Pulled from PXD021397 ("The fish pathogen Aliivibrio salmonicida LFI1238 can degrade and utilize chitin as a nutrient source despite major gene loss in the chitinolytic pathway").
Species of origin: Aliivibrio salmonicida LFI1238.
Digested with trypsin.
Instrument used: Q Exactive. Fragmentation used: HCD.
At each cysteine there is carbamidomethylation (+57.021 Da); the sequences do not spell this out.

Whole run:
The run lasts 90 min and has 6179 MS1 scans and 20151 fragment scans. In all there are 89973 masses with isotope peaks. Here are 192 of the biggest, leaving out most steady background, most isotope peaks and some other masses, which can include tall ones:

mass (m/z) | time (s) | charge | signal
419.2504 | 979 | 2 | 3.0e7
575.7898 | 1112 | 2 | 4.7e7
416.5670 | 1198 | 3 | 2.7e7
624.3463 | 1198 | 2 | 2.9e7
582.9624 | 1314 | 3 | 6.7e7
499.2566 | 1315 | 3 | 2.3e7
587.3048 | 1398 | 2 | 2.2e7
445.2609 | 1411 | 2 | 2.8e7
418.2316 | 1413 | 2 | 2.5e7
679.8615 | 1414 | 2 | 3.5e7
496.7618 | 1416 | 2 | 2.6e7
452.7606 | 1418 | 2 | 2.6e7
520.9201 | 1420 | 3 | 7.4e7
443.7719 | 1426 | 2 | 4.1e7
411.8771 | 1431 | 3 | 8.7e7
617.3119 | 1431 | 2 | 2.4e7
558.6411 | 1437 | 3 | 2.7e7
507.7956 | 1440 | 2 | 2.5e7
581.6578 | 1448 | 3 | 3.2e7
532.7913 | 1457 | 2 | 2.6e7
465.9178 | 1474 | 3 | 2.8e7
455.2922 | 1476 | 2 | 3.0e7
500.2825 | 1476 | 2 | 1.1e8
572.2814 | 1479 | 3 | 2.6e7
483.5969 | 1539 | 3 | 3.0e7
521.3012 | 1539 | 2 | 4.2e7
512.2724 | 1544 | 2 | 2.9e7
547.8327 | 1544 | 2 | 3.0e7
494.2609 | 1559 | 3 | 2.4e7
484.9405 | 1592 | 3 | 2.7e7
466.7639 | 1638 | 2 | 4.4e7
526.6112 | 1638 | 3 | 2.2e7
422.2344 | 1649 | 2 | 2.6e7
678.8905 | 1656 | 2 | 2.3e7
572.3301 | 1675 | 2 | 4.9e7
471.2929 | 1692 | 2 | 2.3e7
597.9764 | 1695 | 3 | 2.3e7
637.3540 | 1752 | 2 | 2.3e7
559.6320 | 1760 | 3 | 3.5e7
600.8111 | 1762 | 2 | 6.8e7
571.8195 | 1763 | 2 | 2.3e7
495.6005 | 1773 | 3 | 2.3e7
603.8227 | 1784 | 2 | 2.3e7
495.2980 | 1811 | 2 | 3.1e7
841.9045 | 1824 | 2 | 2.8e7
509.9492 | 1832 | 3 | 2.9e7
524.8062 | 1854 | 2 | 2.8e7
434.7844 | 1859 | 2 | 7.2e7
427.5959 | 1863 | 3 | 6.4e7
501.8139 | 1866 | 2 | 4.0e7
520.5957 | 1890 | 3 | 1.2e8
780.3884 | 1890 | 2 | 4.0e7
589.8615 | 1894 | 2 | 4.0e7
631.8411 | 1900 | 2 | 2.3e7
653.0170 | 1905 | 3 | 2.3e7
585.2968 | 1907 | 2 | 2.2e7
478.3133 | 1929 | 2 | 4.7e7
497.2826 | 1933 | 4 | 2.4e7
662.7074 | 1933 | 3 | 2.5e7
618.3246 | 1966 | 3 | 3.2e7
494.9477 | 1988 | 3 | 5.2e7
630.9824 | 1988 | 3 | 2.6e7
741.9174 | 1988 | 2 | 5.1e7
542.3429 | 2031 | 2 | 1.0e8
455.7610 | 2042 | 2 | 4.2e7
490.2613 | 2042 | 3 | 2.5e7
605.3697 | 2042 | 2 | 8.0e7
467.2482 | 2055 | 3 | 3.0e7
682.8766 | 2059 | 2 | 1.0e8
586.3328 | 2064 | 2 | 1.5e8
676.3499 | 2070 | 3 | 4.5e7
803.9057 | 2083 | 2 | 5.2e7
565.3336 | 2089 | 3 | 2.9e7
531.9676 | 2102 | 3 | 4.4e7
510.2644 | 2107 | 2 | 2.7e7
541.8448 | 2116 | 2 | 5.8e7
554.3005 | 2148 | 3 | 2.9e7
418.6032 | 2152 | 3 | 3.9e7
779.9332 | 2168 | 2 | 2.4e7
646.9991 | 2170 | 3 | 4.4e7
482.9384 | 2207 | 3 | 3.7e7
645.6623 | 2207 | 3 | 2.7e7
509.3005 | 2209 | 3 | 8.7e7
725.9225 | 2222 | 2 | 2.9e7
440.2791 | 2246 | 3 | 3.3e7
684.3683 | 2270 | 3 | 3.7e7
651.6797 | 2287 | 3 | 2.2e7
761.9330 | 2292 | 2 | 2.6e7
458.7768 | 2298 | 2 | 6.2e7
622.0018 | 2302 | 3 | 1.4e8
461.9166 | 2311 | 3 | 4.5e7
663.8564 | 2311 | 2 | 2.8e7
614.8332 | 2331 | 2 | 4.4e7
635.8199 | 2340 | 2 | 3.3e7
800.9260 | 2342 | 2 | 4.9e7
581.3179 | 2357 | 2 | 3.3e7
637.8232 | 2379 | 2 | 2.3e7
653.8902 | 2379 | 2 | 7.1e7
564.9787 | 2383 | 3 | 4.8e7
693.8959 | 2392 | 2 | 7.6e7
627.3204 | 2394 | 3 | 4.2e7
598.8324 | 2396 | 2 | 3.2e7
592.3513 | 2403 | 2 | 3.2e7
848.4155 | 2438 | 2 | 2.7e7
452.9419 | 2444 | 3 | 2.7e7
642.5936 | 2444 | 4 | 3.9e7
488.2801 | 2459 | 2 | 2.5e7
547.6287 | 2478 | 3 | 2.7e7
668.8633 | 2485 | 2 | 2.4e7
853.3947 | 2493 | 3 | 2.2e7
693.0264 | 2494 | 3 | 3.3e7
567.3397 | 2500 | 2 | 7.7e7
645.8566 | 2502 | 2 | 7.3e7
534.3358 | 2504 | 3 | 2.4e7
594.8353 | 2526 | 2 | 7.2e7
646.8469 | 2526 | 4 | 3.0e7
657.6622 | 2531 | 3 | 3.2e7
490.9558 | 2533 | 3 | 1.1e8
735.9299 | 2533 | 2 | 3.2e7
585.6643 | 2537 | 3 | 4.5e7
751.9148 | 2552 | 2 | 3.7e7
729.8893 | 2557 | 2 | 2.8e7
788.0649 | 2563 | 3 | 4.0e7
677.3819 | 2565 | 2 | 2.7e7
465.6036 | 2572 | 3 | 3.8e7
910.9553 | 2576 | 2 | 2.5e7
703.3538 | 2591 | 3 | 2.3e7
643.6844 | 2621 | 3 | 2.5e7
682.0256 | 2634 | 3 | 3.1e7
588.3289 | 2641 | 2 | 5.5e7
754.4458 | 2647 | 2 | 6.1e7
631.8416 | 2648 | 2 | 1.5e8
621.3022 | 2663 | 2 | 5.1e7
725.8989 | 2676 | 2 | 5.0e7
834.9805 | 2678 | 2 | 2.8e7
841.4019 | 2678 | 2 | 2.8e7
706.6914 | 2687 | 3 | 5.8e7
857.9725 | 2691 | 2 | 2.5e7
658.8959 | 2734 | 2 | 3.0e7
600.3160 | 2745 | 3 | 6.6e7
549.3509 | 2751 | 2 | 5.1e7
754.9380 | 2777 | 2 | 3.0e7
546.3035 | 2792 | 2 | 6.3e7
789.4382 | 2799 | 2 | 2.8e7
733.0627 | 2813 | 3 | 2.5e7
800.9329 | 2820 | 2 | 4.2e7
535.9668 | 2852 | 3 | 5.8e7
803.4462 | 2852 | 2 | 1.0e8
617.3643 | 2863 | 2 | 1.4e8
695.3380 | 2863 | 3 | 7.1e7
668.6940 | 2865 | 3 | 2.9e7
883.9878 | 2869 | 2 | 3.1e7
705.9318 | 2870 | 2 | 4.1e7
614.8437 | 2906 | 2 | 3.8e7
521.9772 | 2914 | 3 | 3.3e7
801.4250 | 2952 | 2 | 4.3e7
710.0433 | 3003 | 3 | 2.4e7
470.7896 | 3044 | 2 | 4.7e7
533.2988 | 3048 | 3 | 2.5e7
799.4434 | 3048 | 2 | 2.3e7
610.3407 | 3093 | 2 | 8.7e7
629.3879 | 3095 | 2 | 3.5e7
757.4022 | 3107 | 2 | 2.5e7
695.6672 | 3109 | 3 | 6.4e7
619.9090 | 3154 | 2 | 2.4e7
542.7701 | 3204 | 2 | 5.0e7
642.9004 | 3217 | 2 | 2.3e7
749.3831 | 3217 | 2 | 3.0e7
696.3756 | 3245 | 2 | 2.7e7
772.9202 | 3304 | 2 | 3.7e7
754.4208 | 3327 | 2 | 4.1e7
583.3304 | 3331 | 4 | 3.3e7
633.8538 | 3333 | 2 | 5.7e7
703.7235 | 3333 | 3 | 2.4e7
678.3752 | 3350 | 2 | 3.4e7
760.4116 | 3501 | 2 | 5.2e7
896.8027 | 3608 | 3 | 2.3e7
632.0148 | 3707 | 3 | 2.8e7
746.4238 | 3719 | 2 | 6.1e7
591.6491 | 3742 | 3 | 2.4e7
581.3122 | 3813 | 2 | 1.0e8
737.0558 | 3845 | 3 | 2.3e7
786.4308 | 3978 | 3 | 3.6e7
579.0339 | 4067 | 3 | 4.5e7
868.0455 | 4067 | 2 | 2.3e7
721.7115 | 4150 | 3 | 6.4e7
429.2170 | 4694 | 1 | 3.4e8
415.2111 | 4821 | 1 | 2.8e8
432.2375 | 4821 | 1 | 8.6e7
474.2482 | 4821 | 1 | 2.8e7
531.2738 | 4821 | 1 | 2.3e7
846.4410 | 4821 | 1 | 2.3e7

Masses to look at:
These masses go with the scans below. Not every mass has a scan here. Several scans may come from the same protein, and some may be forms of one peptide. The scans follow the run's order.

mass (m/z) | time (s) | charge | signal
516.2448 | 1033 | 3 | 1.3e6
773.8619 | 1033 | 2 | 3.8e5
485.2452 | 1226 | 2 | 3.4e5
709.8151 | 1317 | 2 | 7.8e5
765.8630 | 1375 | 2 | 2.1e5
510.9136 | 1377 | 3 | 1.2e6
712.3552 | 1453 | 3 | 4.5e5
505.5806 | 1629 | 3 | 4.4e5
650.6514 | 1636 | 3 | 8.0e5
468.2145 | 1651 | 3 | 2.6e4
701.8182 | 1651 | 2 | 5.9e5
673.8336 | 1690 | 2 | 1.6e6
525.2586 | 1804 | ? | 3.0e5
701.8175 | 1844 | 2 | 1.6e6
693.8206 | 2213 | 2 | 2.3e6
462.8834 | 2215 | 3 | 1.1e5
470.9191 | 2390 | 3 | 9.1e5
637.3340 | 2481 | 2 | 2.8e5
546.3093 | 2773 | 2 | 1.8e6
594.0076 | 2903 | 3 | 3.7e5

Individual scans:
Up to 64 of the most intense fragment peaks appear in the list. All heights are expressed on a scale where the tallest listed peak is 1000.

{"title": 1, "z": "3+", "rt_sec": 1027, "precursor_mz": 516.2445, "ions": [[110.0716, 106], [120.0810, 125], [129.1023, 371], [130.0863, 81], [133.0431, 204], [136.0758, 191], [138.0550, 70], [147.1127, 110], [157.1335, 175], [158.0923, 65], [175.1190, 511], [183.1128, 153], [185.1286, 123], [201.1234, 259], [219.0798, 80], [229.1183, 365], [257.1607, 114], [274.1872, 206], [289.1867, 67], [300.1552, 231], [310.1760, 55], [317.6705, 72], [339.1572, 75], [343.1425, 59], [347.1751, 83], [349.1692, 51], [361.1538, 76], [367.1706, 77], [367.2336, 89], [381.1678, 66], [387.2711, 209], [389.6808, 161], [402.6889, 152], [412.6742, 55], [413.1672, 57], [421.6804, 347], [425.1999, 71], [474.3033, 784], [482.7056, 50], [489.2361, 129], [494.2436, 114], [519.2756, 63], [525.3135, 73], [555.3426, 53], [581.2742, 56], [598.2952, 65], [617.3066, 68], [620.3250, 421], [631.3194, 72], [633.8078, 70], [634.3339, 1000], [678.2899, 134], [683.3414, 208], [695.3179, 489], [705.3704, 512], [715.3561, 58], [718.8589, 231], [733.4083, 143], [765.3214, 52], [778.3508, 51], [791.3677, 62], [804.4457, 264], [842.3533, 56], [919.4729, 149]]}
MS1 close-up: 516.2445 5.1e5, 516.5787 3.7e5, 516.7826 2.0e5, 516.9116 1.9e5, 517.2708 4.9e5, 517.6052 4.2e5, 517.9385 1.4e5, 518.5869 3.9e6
Annotated peaks: 120.0810 -> F immonium | 133.0431 -> C(cam) immonium | 158.0923 -> y1-NH3 | 175.1190 -> y1 | 183.1128 -> b2-NH3 | 201.1234 -> internal SL | 219.0798 -> internal AM[+15.9949] | 257.1607 -> y2-NH3 | 274.1872 -> y2 | 317.6705 -> y5(2+) | 339.1572 -> b6-H2O(2+) | 343.1425 -> internal CSL-H2O | 347.1751 -> b3 | 361.1538 -> internal CSL | 387.2711 -> y3 | 412.6742 -> b7-H2O(2+) | 413.1672 -> b7-NH3(2+) | 421.6804 -> b7(2+) | 474.3033 -> y4 | 494.2436 -> b4 | 581.2742 -> b5 | 617.3066 -> y5-NH3 | 631.3194 -> b6-CH4SO | 634.3339 -> y5 | 678.2899 -> b6-NH3 | 695.3179 -> b6 | 705.3704 -> y6 | 778.3508 -> b7-CH4SO | 842.3533 -> b7
Suggested sequence: KAM[+15.9949]FSNM[+15.9949]ACSLVR (confident, 99%)
Source protein: Large ribosomal subunit protein bL17 (rplQ, B6EPV0)

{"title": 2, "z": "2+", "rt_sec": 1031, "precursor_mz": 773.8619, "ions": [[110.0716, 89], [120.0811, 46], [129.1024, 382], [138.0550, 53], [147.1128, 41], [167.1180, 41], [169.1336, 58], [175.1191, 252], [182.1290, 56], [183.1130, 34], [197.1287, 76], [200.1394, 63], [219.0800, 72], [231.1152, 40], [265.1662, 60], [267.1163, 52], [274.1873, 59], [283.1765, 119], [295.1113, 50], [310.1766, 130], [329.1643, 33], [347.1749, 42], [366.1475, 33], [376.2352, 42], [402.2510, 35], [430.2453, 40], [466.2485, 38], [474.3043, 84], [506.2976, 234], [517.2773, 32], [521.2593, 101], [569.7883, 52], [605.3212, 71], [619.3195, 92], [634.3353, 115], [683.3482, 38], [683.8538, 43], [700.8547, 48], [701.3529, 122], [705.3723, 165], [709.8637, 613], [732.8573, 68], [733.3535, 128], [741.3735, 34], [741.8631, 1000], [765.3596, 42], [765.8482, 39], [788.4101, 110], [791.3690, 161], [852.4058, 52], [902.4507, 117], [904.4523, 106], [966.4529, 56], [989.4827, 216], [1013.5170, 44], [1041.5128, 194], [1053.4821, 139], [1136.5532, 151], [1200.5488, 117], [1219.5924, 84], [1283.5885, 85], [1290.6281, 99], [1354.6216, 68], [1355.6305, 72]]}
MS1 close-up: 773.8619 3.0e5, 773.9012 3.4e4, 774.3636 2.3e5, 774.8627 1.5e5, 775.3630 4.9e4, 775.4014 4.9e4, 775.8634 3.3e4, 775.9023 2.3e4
Same neutral mass as scan 1, in a different charge state and at about the same time. Recurring here: that scan's b3, y1, y2, y4, y5 and y6.
Annotated peaks: 120.0811 -> F immonium | 175.1191 -> y1 | 182.1290 -> b2-H2O | 183.1130 -> b2-NH3 | 200.1394 -> b2 | 274.1873 -> y2 | 283.1765 -> b3-CH4SO | 329.1643 -> b3-H2O | 347.1749 -> b3 | 366.1475 -> internal AM[+15.9949]F | 430.2453 -> b4-CH4SO | 474.3043 -> y4 | 517.2773 -> b5-CH4SO | 634.3353 -> y5 | 705.3723 -> y6 | 741.8631 -> p-CH4SO(2+) | 788.4101 -> y7-CH4SO | 852.4058 -> y7 | 902.4507 -> y8-CH4SO | 966.4529 -> y8 | 989.4827 -> y9-CH4SO | 1053.4821 -> y9 | 1136.5532 -> y10-CH4SO | 1200.5488 -> y10 | 1283.5885 -> y11-CH4SO | 1354.6216 -> y12-CH4SO | 1355.6305 -> y12-CH4SO+i
Suggested sequence: KAM[+15.9949]FSNM[+15.9949]ACSLVR (confident, 99%)
Source protein: Large ribosomal subunit protein bL17 (rplQ, B6EPV0)

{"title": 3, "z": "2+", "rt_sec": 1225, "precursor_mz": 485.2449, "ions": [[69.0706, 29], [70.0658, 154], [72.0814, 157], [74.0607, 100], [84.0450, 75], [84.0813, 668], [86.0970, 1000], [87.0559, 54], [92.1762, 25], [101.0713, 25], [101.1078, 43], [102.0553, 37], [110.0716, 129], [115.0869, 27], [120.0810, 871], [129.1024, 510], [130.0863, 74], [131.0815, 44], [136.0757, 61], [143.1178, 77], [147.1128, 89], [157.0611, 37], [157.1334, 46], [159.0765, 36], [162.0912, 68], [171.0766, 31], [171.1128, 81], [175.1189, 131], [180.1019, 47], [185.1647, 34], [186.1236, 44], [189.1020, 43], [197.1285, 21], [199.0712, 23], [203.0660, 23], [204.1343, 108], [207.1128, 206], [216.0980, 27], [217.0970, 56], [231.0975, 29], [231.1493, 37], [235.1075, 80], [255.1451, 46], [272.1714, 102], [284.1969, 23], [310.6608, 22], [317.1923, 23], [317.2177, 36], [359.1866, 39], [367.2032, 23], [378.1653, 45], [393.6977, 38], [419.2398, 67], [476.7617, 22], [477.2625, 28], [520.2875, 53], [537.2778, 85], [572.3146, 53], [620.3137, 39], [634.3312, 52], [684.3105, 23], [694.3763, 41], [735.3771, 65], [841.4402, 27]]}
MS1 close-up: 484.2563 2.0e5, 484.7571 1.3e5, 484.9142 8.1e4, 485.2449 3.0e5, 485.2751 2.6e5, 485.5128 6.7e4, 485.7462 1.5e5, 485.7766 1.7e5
Annotated peaks: 70.0658 -> P immonium | 74.0607 -> T immonium | 87.0559 -> N immonium | 120.0810 -> F immonium | 175.1189 -> y1 | 207.1128 -> a2 | 217.0970 -> b2-H2O | 235.1075 -> b2 | 255.1451 -> y2-NH3 | 272.1714 -> y2 | 359.1866 -> y6-H2O(2+) | 419.2398 -> y3 | 520.2875 -> y4 | 634.3312 -> y5 | 735.3771 -> y6
Suggested sequence: FSTNTFPR (confident, 99%)
Source protein: Glutamate synthase [NADPH] large chain (gltB, B6EKZ4)
Another precursor seems to contribute: IGLM[+15.9949]GYAAR [z=2] - 171.1128 -> b2 | 284.1969 -> b3 | 317.1923 -> y3 | 537.2778 -> y5 | 684.3105 -> y6

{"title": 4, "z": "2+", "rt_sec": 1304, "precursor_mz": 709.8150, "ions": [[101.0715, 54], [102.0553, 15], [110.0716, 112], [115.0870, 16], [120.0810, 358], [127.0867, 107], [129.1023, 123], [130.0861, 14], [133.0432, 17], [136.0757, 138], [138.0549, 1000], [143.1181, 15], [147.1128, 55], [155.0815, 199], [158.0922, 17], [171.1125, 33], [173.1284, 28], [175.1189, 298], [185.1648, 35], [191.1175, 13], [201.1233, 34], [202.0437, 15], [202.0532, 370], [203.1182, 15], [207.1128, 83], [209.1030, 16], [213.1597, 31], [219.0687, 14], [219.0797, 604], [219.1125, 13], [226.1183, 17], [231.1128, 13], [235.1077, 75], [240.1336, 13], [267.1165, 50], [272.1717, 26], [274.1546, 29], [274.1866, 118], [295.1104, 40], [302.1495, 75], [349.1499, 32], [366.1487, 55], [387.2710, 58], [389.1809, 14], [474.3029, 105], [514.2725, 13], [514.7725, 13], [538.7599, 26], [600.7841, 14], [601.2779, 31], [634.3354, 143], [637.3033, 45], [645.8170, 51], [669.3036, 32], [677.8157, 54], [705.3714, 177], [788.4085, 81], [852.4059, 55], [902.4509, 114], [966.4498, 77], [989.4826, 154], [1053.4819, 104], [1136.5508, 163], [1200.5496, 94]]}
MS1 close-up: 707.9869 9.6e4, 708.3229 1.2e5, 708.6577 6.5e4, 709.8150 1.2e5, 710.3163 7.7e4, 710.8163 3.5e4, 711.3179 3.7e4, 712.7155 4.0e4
Compared with scan 2, this peptide measures about 128.09 Da lighter. The peaks in common include that scan's y2, y4, y5, y6, y7, y8, y9 and y10. Moved by the same mass: that scan's b3 to 219.0797 (b2 here).
Annotated peaks: 120.0810 -> F immonium | 133.0432 -> C(cam) immonium | 155.0815 -> b2-CH4SO | 158.0922 -> y1-NH3 | 175.1189 -> y1 | 219.0797 -> b2 | 274.1866 -> y2 | 302.1495 -> b3-CH4SO | 349.1499 -> internal FSN | 366.1487 -> b3 | 387.2710 -> y3 | 389.1809 -> b4-CH4SO | 474.3029 -> y4 | 600.7841 -> y10(2+) | 634.3354 -> y5 | 677.8157 -> p-CH4SO(2+) | 705.3714 -> y6 | 788.4085 -> y7-CH4SO | 852.4059 -> y7 | 902.4509 -> y8-CH4SO | 966.4498 -> y8 | 989.4826 -> y9-CH4SO | 1053.4819 -> y9 | 1136.5508 -> y10-CH4SO | 1200.5496 -> y10
Suggested sequence: AM[+15.9949]FSNM[+15.9949]ACSLVR (confident, 99%)
Source protein: Large ribosomal subunit protein bL17 (rplQ, B6EPV0)

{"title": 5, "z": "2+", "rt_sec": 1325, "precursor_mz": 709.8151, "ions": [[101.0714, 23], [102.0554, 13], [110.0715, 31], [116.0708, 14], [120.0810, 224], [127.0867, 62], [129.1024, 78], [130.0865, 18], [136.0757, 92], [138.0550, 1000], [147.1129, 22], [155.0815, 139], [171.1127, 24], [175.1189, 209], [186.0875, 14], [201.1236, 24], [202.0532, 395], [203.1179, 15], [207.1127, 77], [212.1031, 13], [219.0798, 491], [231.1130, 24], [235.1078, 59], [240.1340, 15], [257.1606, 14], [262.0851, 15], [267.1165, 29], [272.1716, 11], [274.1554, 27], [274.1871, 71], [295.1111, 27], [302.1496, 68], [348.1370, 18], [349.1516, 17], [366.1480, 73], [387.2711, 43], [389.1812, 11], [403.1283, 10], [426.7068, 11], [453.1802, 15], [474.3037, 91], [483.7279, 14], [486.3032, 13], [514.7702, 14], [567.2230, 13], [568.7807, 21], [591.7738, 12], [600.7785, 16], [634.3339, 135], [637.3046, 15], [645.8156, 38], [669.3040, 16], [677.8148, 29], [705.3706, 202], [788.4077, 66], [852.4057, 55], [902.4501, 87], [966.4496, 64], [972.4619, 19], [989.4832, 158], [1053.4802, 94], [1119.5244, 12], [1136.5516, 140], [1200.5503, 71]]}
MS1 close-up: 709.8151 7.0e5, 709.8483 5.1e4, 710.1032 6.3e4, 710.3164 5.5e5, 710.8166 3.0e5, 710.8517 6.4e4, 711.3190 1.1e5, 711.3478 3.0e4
The same precursor as scan 4 and at about the same time. Shared peaks include that scan's y4, y5, y6, y7, y8, y9, y10 and y10(2+).
Annotated peaks: 120.0810 -> F immonium | 155.0815 -> b2-CH4SO | 175.1189 -> y1 | 219.0798 -> b2 | 257.1606 -> y2-NH3 | 274.1871 -> y2 | 302.1496 -> b3-CH4SO | 348.1370 -> b3-H2O | 349.1516 -> internal FSN | 366.1480 -> b3 | 387.2711 -> y3 | 389.1812 -> b4-CH4SO | 426.7068 -> y7(2+) | 453.1802 -> b4 | 474.3037 -> y4 | 483.7279 -> y8(2+) | 567.2230 -> b5 | 568.7807 -> y10-CH4SO(2+) | 591.7738 -> y10-H2O(2+) | 600.7785 -> y10(2+) | 634.3339 -> y5 | 677.8148 -> p-CH4SO(2+) | 705.3706 -> y6 | 788.4077 -> y7-CH4SO | 852.4057 -> y7 | 902.4501 -> y8-CH4SO | 966.4496 -> y8 | 989.4832 -> y9-CH4SO | 1053.4802 -> y9 | 1136.5516 -> y10-CH4SO | 1200.5503 -> y10
Suggested sequence: AM[+15.9949]FSNM[+15.9949]ACSLVR (confident, 99%)
Source protein: Large ribosomal subunit protein bL17 (rplQ, B6EPV0)

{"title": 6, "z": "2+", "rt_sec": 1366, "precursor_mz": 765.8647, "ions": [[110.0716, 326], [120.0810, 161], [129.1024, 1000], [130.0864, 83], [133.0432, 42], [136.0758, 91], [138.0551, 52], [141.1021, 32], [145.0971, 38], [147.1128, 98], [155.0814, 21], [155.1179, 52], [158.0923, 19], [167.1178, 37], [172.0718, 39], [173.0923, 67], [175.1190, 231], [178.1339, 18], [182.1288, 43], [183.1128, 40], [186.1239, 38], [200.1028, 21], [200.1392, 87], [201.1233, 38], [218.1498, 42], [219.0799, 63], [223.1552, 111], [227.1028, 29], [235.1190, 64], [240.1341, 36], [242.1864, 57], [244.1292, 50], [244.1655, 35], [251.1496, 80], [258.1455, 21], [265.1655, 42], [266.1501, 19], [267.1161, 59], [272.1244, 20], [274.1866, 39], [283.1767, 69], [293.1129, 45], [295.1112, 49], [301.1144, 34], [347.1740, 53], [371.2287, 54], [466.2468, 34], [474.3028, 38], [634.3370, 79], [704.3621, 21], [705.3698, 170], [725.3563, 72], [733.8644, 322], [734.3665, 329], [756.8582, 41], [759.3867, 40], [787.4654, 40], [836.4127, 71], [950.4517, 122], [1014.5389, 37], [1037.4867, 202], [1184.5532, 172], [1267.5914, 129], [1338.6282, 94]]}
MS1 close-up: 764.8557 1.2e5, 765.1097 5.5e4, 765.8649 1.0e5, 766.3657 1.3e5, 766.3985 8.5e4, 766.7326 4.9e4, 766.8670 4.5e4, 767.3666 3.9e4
Against scan 2, this peptide measures about 15.99 Da lighter. Recurring here: scan 2's b2, b3, y1, y2, y4, y5 and y6. Shifted by that mass: that scan's y7 to 836.4127, y8 to 950.4517, y9 to 1037.4867, y10 to 1184.5532.
Annotated peaks: 120.0810 -> F immonium | 133.0432 -> C(cam) immonium | 158.0923 -> y1-NH3 | 175.1190 -> y1 | 182.1288 -> b2-H2O | 183.1128 -> b2-NH3 | 200.1392 -> b2 | 274.1866 -> y2 | 283.1767 -> b3-CH4SO | 347.1740 -> b3 | 474.3028 -> y4 | 634.3370 -> y5 | 705.3698 -> y6 | 733.8644 -> p-CH4SO(2+) | 734.3665 -> p-CH4SO(2+)+i | 756.8582 -> p-H2O(2+) | 836.4127 -> y7 | 950.4517 -> y8 | 1037.4867 -> y9 | 1184.5532 -> y10 | 1267.5914 -> y11-CH4SO | 1338.6282 -> y12-CH4SO
Suggested sequence: KAM[+15.9949]FSNMACSLVR (confident, 99%)
Source protein: Large ribosomal subunit protein bL17 (rplQ, B6EPV0)

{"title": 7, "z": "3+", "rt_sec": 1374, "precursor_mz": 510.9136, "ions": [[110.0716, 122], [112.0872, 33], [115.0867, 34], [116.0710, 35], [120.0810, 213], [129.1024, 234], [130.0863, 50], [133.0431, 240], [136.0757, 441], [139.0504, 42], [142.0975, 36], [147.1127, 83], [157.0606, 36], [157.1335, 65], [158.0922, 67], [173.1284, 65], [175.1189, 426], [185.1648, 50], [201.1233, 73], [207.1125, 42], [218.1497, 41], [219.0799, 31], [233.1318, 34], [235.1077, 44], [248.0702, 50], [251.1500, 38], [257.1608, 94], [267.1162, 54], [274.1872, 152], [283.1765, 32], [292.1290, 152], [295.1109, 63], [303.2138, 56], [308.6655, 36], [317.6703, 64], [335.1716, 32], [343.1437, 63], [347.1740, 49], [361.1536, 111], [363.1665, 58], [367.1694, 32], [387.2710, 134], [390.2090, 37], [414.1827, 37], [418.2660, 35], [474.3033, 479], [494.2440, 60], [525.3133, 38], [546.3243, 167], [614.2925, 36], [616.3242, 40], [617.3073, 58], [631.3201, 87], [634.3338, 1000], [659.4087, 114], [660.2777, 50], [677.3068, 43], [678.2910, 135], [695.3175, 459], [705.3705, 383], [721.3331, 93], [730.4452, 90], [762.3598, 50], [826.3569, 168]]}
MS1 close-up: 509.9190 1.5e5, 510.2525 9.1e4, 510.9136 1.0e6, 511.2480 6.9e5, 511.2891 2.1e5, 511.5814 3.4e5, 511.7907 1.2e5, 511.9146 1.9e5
Same neutral mass as scan 6, at another charge and at about the same time. Shared peaks include scan 6's b3, y1, y2, y4, y5 and y6.
Annotated peaks: 112.0872 -> R-NH3 immonium | 120.0810 -> F immonium | 133.0431 -> C(cam) immonium | 158.0922 -> y1-NH3 | 173.1284 -> internal SL-CO | 175.1189 -> y1 | 201.1233 -> internal SL | 207.1125 -> internal FS-CO | 219.0799 -> internal AM[+15.9949] | 235.1077 -> internal FS | 248.0702 -> internal CS | 257.1608 -> y2-NH3 | 267.1162 -> internal M[+15.9949]F-CO | 274.1872 -> y2 | 283.1765 -> b3-CH4SO | 295.1109 -> internal M[+15.9949]F | 308.6655 -> y5-H2O(2+) | 317.6703 -> y5(2+) | 343.1437 -> internal CSL-H2O | 347.1740 -> b3 | 361.1536 -> internal CSL | 387.2710 -> y3 | 474.3033 -> y4 | 494.2440 -> b4 | 616.3242 -> y5-H2O | 617.3073 -> y5-NH3 | 631.3201 -> b6-CH4SO | 634.3338 -> y5 | 677.3068 -> b6-H2O | 678.2910 -> b6-NH3 | 695.3175 -> b6 | 705.3705 -> y6 | 762.3598 -> b7-CH4SO | 826.3569 -> b7
Suggested sequence: KAM[+15.9949]FSNMACSLVR (confident, 99%)
Source protein: Large ribosomal subunit protein bL17 (rplQ, B6EPV0)
Another precursor seems to contribute: AGYAIGASLAK [z=2] - 147.1127 -> y1 | 218.1497 -> y2 | 292.1290 -> b3 | 363.1665 -> b4 | 418.2660 -> y4 | 546.3243 -> y6 | 659.4087 -> y7 | 730.4452 -> y8

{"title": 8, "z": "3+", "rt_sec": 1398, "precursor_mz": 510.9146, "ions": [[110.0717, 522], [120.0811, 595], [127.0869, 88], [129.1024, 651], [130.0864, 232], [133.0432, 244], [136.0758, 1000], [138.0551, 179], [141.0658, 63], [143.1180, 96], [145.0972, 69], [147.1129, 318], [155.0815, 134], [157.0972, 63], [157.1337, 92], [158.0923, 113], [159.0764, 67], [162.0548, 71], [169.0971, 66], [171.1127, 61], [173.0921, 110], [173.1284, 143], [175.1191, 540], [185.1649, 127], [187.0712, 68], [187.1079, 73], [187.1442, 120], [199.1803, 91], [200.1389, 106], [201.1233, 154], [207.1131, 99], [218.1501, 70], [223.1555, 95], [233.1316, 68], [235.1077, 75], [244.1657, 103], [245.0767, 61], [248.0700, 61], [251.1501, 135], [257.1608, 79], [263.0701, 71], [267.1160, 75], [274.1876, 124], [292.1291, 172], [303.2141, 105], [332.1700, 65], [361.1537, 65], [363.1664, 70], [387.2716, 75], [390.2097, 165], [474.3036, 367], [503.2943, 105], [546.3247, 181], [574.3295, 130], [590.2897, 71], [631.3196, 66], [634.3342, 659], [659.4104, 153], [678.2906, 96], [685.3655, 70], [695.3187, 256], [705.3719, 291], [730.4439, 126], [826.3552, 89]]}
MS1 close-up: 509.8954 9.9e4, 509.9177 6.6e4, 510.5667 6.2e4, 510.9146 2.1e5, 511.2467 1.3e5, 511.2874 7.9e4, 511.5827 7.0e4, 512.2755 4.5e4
The same precursor as scan 7 and at about the same time. The peaks in common include scan 7's b6, b7, y1, y2, y3, y4, y5 and y6.
Annotated peaks: 120.0811 -> F immonium | 133.0432 -> C(cam) immonium | 158.0923 -> y1-NH3 | 175.1191 -> y1 | 200.1389 -> b2 | 257.1608 -> y2-NH3 | 274.1876 -> y2 | 361.1537 -> internal CSL | 387.2716 -> y3 | 474.3036 -> y4 | 631.3196 -> b6-CH4SO | 634.3342 -> y5 | 678.2906 -> b6-NH3 | 695.3187 -> b6 | 705.3719 -> y6 | 826.3552 -> b7
Suggested sequence: KAM[+15.9949]FSNMACSLVR (confident, 98%)
Source protein: Large ribosomal subunit protein bL17 (rplQ, B6EPV0)
Another precursor seems to contribute: AGYAIGASLAK [z=2] - 147.1129 -> y1 | 218.1501 -> y2 | 292.1291 -> b3 | 363.1664 -> b4 | 546.3247 -> y6 | 659.4104 -> y7 | 730.4439 -> y8

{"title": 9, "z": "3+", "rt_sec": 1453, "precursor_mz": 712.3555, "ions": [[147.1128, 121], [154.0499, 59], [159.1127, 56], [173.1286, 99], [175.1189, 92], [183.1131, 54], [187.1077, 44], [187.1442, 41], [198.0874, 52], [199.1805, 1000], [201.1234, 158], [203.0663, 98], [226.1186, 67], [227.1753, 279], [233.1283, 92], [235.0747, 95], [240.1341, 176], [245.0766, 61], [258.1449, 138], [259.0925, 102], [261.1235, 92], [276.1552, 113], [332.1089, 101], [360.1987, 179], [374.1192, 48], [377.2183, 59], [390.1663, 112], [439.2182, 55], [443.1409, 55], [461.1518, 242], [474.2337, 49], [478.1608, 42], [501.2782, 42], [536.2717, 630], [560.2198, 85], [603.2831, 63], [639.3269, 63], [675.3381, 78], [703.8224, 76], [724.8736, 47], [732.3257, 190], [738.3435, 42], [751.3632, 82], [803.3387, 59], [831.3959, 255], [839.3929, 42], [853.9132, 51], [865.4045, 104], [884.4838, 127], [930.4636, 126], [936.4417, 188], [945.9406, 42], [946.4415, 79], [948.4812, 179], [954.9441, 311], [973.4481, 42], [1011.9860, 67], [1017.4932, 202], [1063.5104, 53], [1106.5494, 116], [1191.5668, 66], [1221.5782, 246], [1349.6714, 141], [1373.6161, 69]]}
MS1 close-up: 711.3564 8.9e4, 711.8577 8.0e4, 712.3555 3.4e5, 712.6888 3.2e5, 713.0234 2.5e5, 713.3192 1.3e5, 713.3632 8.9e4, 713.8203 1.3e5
Annotated peaks: 147.1128 -> y1 | 173.1286 -> internal IS-CO | 183.1131 -> internal IS-H2O | 199.1805 -> a2 | 201.1234 -> internal IS | 203.0663 -> internal SD | 226.1186 -> internal QP | 227.1753 -> b2 | 233.1283 -> internal PY-CO | 245.0766 -> internal DE | 258.1449 -> y2-H2O | 259.0925 -> internal EE | 261.1235 -> internal PY | 276.1552 -> y2 | 332.1089 -> internal SDE | 374.1192 -> internal DEE | 390.1663 -> internal PYE | 439.2182 -> y3 | 461.1518 -> internal SDEE | 536.2717 -> y4 | 675.3381 -> y12(2+) | 724.8736 -> y13(2+) | 751.3632 -> y6 | 853.9132 -> y15(2+) | 865.4045 -> y7 | 936.4417 -> y8 | 945.9406 -> y17-H2O(2+) | 946.4415 -> y17-H2O(2+)+i | 954.9441 -> y17(2+) | 1106.5494 -> y10 | 1221.5782 -> y11 | 1349.6714 -> y12
Suggested sequence: IISDEEVKDGIANSQPYEK (confident, 99%)
Source protein: Glutamate synthase [NADPH] large chain (gltB, B6EKZ4)
Another precursor seems to contribute: SM[+15.9949]QDPISDM[+15.9949]LTR [z=2] - 175.1189 -> y1 | 235.0747 -> b2 | 478.1608 -> b4 | 738.3435 -> y6 | 948.4812 -> y8 | 1063.5104 -> y9 | 1191.5668 -> y10

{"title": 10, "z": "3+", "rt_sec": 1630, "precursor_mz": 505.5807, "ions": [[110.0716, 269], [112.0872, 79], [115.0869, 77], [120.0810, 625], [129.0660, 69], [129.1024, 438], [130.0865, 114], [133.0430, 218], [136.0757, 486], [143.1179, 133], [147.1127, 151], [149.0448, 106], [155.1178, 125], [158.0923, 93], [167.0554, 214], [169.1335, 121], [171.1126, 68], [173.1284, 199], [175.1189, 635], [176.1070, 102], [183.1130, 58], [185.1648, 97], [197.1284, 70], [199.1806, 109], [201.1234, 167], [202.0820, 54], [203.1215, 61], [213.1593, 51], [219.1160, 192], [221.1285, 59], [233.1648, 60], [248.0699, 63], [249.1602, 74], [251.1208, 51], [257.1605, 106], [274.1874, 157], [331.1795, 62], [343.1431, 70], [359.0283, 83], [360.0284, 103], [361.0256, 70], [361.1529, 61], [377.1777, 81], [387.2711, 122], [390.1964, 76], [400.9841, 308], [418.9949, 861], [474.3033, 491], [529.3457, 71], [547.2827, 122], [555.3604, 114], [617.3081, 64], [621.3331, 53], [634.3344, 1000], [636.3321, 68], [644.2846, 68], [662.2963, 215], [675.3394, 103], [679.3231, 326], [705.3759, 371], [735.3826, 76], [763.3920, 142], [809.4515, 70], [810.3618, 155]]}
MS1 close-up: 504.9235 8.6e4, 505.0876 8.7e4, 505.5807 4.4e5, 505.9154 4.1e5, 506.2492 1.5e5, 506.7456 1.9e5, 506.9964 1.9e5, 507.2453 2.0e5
Against scan 6, this peptide measures about 15.99 Da lighter. Shared peaks include scan 6's y1, y2, y4, y5 and y6. Shifted by that mass: that scan's b3 to 331.1795.
Annotated peaks: 112.0872 -> R-NH3 immonium | 120.0810 -> F immonium | 133.0430 -> C(cam) immonium | 158.0923 -> y1-NH3 | 173.1284 -> internal SL-CO | 175.1189 -> y1 | 183.1130 -> b2-NH3 | 185.1648 -> internal LV-CO | 201.1234 -> internal SL | 202.0820 -> internal SN | 213.1593 -> internal LV | 248.0699 -> internal CS | 257.1605 -> y2-NH3 | 274.1874 -> y2 | 331.1795 -> b3 | 343.1431 -> internal CSL-H2O | 361.1529 -> internal CSL | 387.2711 -> y3 | 474.3033 -> y4 | 617.3081 -> y5-NH3 | 634.3344 -> y5 | 662.2963 -> b6-NH3 | 679.3231 -> b6 | 705.3759 -> y6 | 810.3618 -> b7
Suggested sequence: KAMFSNMACSLVR (confident, 99%)
Source protein: Large ribosomal subunit protein bL17 (rplQ, B6EPV0)

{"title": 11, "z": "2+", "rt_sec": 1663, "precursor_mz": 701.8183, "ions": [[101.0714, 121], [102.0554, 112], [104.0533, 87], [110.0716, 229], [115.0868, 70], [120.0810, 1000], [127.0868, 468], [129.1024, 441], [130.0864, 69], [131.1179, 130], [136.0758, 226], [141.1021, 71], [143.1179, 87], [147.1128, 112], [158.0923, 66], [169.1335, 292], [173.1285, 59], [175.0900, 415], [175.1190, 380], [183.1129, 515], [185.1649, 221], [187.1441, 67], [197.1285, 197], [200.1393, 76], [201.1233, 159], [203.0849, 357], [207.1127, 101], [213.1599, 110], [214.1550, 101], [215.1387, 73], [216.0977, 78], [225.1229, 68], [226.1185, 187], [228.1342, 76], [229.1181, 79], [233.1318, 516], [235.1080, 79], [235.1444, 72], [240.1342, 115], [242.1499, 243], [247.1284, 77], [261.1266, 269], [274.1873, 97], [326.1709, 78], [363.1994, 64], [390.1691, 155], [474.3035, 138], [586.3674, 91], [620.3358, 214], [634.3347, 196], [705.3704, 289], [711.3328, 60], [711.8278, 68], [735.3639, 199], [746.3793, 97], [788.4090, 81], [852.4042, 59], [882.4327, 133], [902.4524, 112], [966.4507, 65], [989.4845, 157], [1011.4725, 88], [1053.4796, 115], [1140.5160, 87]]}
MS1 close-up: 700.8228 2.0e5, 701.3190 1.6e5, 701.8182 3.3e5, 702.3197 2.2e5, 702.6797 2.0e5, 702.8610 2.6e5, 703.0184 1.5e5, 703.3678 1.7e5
Against scan 4, this peptide measures about 15.99 Da lighter. Recurring here: scan 4's y1, y2, y4, y5, y6, y7, y8 and y9. Shifted by that mass: scan 4's b2 to 203.0849.
Annotated peaks: 104.0533 -> M immonium | 120.0810 -> F immonium | 158.0923 -> y1-NH3 | 175.0900 -> a2 | 175.1190 -> y1 | 203.0849 -> b2 | 274.1873 -> y2 | 474.3035 -> y4 | 634.3347 -> y5 | 705.3704 -> y6 | 788.4090 -> y7-CH4SO | 852.4042 -> y7 | 902.4524 -> y8-CH4SO | 966.4507 -> y8 | 989.4845 -> y9-CH4SO | 1053.4796 -> y9
Suggested sequence: AMFSNM[+15.9949]ACSLVR (confident, 99%)
Source protein: Large ribosomal subunit protein bL17 (rplQ, B6EPV0)

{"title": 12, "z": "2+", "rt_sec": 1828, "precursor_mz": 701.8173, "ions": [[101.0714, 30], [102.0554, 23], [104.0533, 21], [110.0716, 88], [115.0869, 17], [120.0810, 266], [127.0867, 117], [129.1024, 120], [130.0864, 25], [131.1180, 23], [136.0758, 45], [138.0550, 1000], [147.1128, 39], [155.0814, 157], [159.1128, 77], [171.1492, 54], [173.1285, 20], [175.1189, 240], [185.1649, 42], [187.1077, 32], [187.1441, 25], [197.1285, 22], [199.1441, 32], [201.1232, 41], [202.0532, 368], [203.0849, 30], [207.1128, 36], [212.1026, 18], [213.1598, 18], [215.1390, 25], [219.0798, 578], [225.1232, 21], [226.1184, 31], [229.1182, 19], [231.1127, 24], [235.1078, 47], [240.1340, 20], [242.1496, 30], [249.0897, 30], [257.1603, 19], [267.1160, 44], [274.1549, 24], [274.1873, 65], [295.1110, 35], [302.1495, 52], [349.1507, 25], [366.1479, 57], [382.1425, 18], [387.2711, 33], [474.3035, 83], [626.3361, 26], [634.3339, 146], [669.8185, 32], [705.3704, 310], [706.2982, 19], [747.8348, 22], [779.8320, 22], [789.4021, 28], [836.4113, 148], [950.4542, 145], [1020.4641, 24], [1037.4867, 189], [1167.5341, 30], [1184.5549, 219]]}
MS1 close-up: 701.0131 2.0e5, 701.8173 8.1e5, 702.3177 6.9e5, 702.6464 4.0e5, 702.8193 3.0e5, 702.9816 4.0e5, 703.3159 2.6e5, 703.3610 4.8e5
Same precursor as scan 11, but 3 min later. A modification may sit on another residue here, which would move the fragments between the two sites. Shared peaks include scan 11's y1, y2, y4, y5 and y6.
Annotated peaks: 104.0533 -> M immonium | 120.0810 -> F immonium | 155.0814 -> b2-CH4SO | 173.1285 -> internal SL-CO | 175.1189 -> y1 | 185.1649 -> internal LV-CO | 201.1232 -> internal SL | 203.0849 -> internal MA | 207.1128 -> internal FS-CO | 213.1598 -> internal LV | 219.0798 -> b2 | 235.1078 -> internal FS | 257.1603 -> y2-NH3 | 267.1160 -> internal M[+15.9949]F-CO | 274.1873 -> y2 | 295.1110 -> internal M[+15.9949]F | 302.1495 -> b3-CH4SO | 349.1507 -> internal FSN | 366.1479 -> b3 | 382.1425 -> internal M[+15.9949]FS | 387.2711 -> y3 | 474.3035 -> y4 | 634.3339 -> y5 | 669.8185 -> p-CH4SO(2+) | 705.3704 -> y6 | 836.4113 -> y7 | 950.4542 -> y8 | 1020.4641 -> y9-NH3 | 1037.4867 -> y9 | 1167.5341 -> y10-NH3 | 1184.5549 -> y10
Suggested sequence: AM[+15.9949]FSNMACSLVR (confident, 99%)
Source protein: Large ribosomal subunit protein bL17 (rplQ, B6EPV0)

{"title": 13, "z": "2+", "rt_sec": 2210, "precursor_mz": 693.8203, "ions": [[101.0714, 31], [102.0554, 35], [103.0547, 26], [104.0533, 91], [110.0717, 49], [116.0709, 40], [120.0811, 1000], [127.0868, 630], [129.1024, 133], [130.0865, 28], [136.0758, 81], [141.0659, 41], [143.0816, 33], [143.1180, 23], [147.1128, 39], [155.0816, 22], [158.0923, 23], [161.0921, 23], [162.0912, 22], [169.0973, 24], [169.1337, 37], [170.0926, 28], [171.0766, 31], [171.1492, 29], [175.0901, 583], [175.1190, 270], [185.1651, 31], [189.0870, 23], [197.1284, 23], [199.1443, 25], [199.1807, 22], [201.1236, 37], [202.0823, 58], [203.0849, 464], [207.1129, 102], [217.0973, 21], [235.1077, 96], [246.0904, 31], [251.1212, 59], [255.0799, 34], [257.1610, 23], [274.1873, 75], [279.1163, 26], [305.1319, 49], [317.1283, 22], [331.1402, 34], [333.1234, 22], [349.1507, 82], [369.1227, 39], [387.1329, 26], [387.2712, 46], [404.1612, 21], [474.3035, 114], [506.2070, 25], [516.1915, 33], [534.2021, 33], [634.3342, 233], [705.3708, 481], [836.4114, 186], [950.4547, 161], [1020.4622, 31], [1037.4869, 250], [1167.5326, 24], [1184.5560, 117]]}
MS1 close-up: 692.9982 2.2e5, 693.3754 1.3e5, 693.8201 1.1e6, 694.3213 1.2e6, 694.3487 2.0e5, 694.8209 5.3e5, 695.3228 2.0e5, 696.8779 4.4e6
Compared with scan 12, the neutral mass is about 15.99 Da lighter. The peaks in common include that scan's y3, y4, y5, y6, y7, y8, y9 and y10. Shifted by that mass: that scan's b2 to 203.0849.
Annotated peaks: 104.0533 -> M immonium | 120.0811 -> F immonium | 158.0923 -> y1-NH3 | 175.0901 -> a2 | 175.1190 -> y1 | 201.1236 -> internal SL | 202.0823 -> internal SN | 203.0849 -> b2 | 207.1129 -> internal FS-CO | 217.0973 -> internal FS-H2O | 235.1077 -> internal FS | 246.0904 -> internal NM | 251.1212 -> internal MF-CO | 257.1610 -> y2-NH3 | 274.1873 -> y2 | 279.1163 -> internal MF | 317.1283 -> internal NMA | 331.1402 -> internal FSN-H2O | 333.1234 -> internal SNM | 349.1507 -> internal FSN | 387.2712 -> y3 | 404.1612 -> internal SNMA | 474.3035 -> y4 | 534.2021 -> b5-NH3 | 634.3342 -> y5 | 705.3708 -> y6 | 836.4114 -> y7 | 950.4547 -> y8 | 1020.4622 -> y9-NH3 | 1037.4869 -> y9 | 1167.5326 -> y10-NH3 | 1184.5560 -> y10
Suggested sequence: AMFSNMACSLVR (confident, 99%)
Source protein: Large ribosomal subunit protein bL17 (rplQ, B6EPV0)

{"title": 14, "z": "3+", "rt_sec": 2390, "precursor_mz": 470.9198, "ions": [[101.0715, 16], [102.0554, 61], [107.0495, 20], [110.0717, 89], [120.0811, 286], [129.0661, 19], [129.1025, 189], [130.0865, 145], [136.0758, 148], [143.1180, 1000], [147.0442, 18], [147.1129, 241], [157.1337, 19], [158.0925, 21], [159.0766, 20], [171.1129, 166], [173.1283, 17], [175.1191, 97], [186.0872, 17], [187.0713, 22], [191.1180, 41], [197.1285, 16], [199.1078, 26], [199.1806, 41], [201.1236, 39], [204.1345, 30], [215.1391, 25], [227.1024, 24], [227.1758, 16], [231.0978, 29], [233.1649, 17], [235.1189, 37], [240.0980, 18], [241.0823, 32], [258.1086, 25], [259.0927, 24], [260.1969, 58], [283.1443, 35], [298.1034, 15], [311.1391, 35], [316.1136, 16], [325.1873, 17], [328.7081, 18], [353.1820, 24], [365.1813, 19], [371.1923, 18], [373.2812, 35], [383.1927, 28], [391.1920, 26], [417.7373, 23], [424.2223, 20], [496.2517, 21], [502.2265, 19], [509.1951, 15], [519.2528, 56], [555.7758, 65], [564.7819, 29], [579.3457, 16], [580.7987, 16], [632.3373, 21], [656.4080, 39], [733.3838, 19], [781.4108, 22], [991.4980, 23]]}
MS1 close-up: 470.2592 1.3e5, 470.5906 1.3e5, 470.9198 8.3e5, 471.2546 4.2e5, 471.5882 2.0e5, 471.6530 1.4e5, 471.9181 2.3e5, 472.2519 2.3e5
Annotated peaks: no ion series assigned
Suggested sequence: no peptide assigned

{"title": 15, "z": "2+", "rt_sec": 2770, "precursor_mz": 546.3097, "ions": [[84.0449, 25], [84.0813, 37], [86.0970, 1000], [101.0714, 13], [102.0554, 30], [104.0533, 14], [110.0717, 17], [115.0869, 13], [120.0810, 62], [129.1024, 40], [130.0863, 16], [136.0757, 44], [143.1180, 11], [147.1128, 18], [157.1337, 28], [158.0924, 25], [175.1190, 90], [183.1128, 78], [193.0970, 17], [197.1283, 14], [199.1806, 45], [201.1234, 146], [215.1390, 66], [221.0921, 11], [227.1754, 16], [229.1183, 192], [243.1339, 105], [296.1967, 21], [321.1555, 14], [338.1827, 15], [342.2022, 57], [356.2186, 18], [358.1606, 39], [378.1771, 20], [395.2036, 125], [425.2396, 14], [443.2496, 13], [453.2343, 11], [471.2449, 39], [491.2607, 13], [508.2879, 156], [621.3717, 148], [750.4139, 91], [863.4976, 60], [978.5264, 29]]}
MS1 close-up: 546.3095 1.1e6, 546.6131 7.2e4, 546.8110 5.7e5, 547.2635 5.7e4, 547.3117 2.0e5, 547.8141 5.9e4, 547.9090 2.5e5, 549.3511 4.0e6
Annotated peaks: 84.0449 -> E-H2O immonium | 86.0970 -> L/I immonium | 102.0554 -> E immonium | 136.0757 -> Y immonium | 158.0924 -> y1-NH3 | 175.1190 -> y1 | 193.0970 -> internal GY-CO | 199.1806 -> internal IL-CO | 201.1234 -> a2 | 215.1390 -> internal LE-CO | 221.0921 -> internal GY | 227.1754 -> internal IL | 229.1183 -> b2 | 243.1339 -> internal LE | 321.1555 -> y2-NH3 | 338.1827 -> y2 | 342.2022 -> b3 | 356.2186 -> internal LEI | 358.1606 -> internal DLE | 378.1771 -> y3-NH3 | 395.2036 -> y3 | 443.2496 -> a4 | 453.2343 -> b4-H2O | 471.2449 -> b4 | 491.2607 -> y4-NH3 | 508.2879 -> y4 | 621.3717 -> y5 | 750.4139 -> y6 | 863.4976 -> y7 | 978.5264 -> y8
Suggested sequence: LDLEILGYR (confident, 99%)
Source protein: Glutamate synthase [NADPH] large chain (gltB, B6EKZ4)

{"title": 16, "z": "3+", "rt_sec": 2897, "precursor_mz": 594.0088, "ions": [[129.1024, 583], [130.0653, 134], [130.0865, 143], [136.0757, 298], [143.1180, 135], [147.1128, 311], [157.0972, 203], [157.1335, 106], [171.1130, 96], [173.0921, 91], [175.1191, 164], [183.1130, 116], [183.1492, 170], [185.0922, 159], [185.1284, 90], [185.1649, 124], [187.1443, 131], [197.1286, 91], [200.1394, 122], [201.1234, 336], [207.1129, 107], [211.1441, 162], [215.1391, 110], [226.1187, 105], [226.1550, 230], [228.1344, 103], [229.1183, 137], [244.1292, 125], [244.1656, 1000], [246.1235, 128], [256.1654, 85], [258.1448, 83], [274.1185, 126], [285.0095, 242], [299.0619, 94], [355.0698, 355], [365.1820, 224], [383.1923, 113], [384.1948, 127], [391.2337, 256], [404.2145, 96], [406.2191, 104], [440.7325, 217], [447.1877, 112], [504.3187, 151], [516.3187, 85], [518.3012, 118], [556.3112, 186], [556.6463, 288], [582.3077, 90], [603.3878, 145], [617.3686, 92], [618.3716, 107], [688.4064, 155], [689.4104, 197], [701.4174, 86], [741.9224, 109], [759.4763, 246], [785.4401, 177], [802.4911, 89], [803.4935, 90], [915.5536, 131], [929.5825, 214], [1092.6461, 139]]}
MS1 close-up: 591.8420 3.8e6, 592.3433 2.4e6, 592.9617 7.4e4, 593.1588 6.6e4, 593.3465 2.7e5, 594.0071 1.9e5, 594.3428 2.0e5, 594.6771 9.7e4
Annotated peaks: 129.1024 -> y1-H2O | 130.0865 -> y1-NH3 | 136.0757 -> Y immonium | 147.1128 -> y1 | 183.1492 -> a2 | 211.1441 -> b2 | 226.1550 -> y2-H2O | 228.1344 -> internal GIG | 244.1656 -> y2 | 256.1654 -> internal GVV | 391.2337 -> y3 | 447.1877 -> internal PSFD | 504.3187 -> y4 | 556.3112 -> y15(3+) | 556.6463 -> y15(3+)+i | 603.3878 -> y5 | 741.9224 -> y13(2+) | 759.4763 -> y7 | 785.4401 -> y14(2+) | 929.5825 -> y9 | 1092.6461 -> y10
Suggested sequence: IPSFDKYGIGVVLFPK (confident, 99%)
Source protein: Glutamate synthase [NADPH] large chain (gltB, B6EKZ4)

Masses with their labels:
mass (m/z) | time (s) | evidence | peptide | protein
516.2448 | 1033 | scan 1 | KAM[+15.9949]FSNM[+15.9949]ACSLVR | rplQ
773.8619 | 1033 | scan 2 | KAM[+15.9949]FSNM[+15.9949]ACSLVR | rplQ
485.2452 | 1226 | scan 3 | FSTNTFPR | gltB
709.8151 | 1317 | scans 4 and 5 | AM[+15.9949]FSNM[+15.9949]ACSLVR | rplQ
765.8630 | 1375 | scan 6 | KAM[+15.9949]FSNMACSLVR | rplQ
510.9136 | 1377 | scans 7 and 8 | KAM[+15.9949]FSNMACSLVR | rplQ
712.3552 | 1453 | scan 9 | IISDEEVKDGIANSQPYEK | gltB
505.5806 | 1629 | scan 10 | KAMFSNMACSLVR | rplQ
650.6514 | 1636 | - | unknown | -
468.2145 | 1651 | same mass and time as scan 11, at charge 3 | AMFSNM[+15.9949]ACSLVR | rplQ
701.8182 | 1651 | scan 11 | AMFSNM[+15.9949]ACSLVR | rplQ
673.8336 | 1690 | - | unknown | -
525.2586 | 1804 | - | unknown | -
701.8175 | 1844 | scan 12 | AM[+15.9949]FSNMACSLVR | rplQ
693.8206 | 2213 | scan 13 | AMFSNMACSLVR | rplQ
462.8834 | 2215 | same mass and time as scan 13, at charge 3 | AMFSNMACSLVR | rplQ
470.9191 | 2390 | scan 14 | unknown | -
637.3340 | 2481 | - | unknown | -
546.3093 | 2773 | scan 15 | LDLEILGYR | gltB
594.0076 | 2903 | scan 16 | IPSFDKYGIGVVLFPK | gltB

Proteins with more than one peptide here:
- Scans 1, 2, 4, 5, 6, 7, 8, 10, 11, 12 and 13: 2 peptides of Large ribosomal subunit protein bL17 (rplQ, B6EPV0). These scans cover residues 18-30 of its 126 residues.
- Scans 3, 9, 15 and 16: 4 peptides of Glutamate synthase [NADPH] large chain (gltB, B6EKZ4). These scans cover residues 86-101, 120-128, 234-241 and 424-442 of its 1515 residues.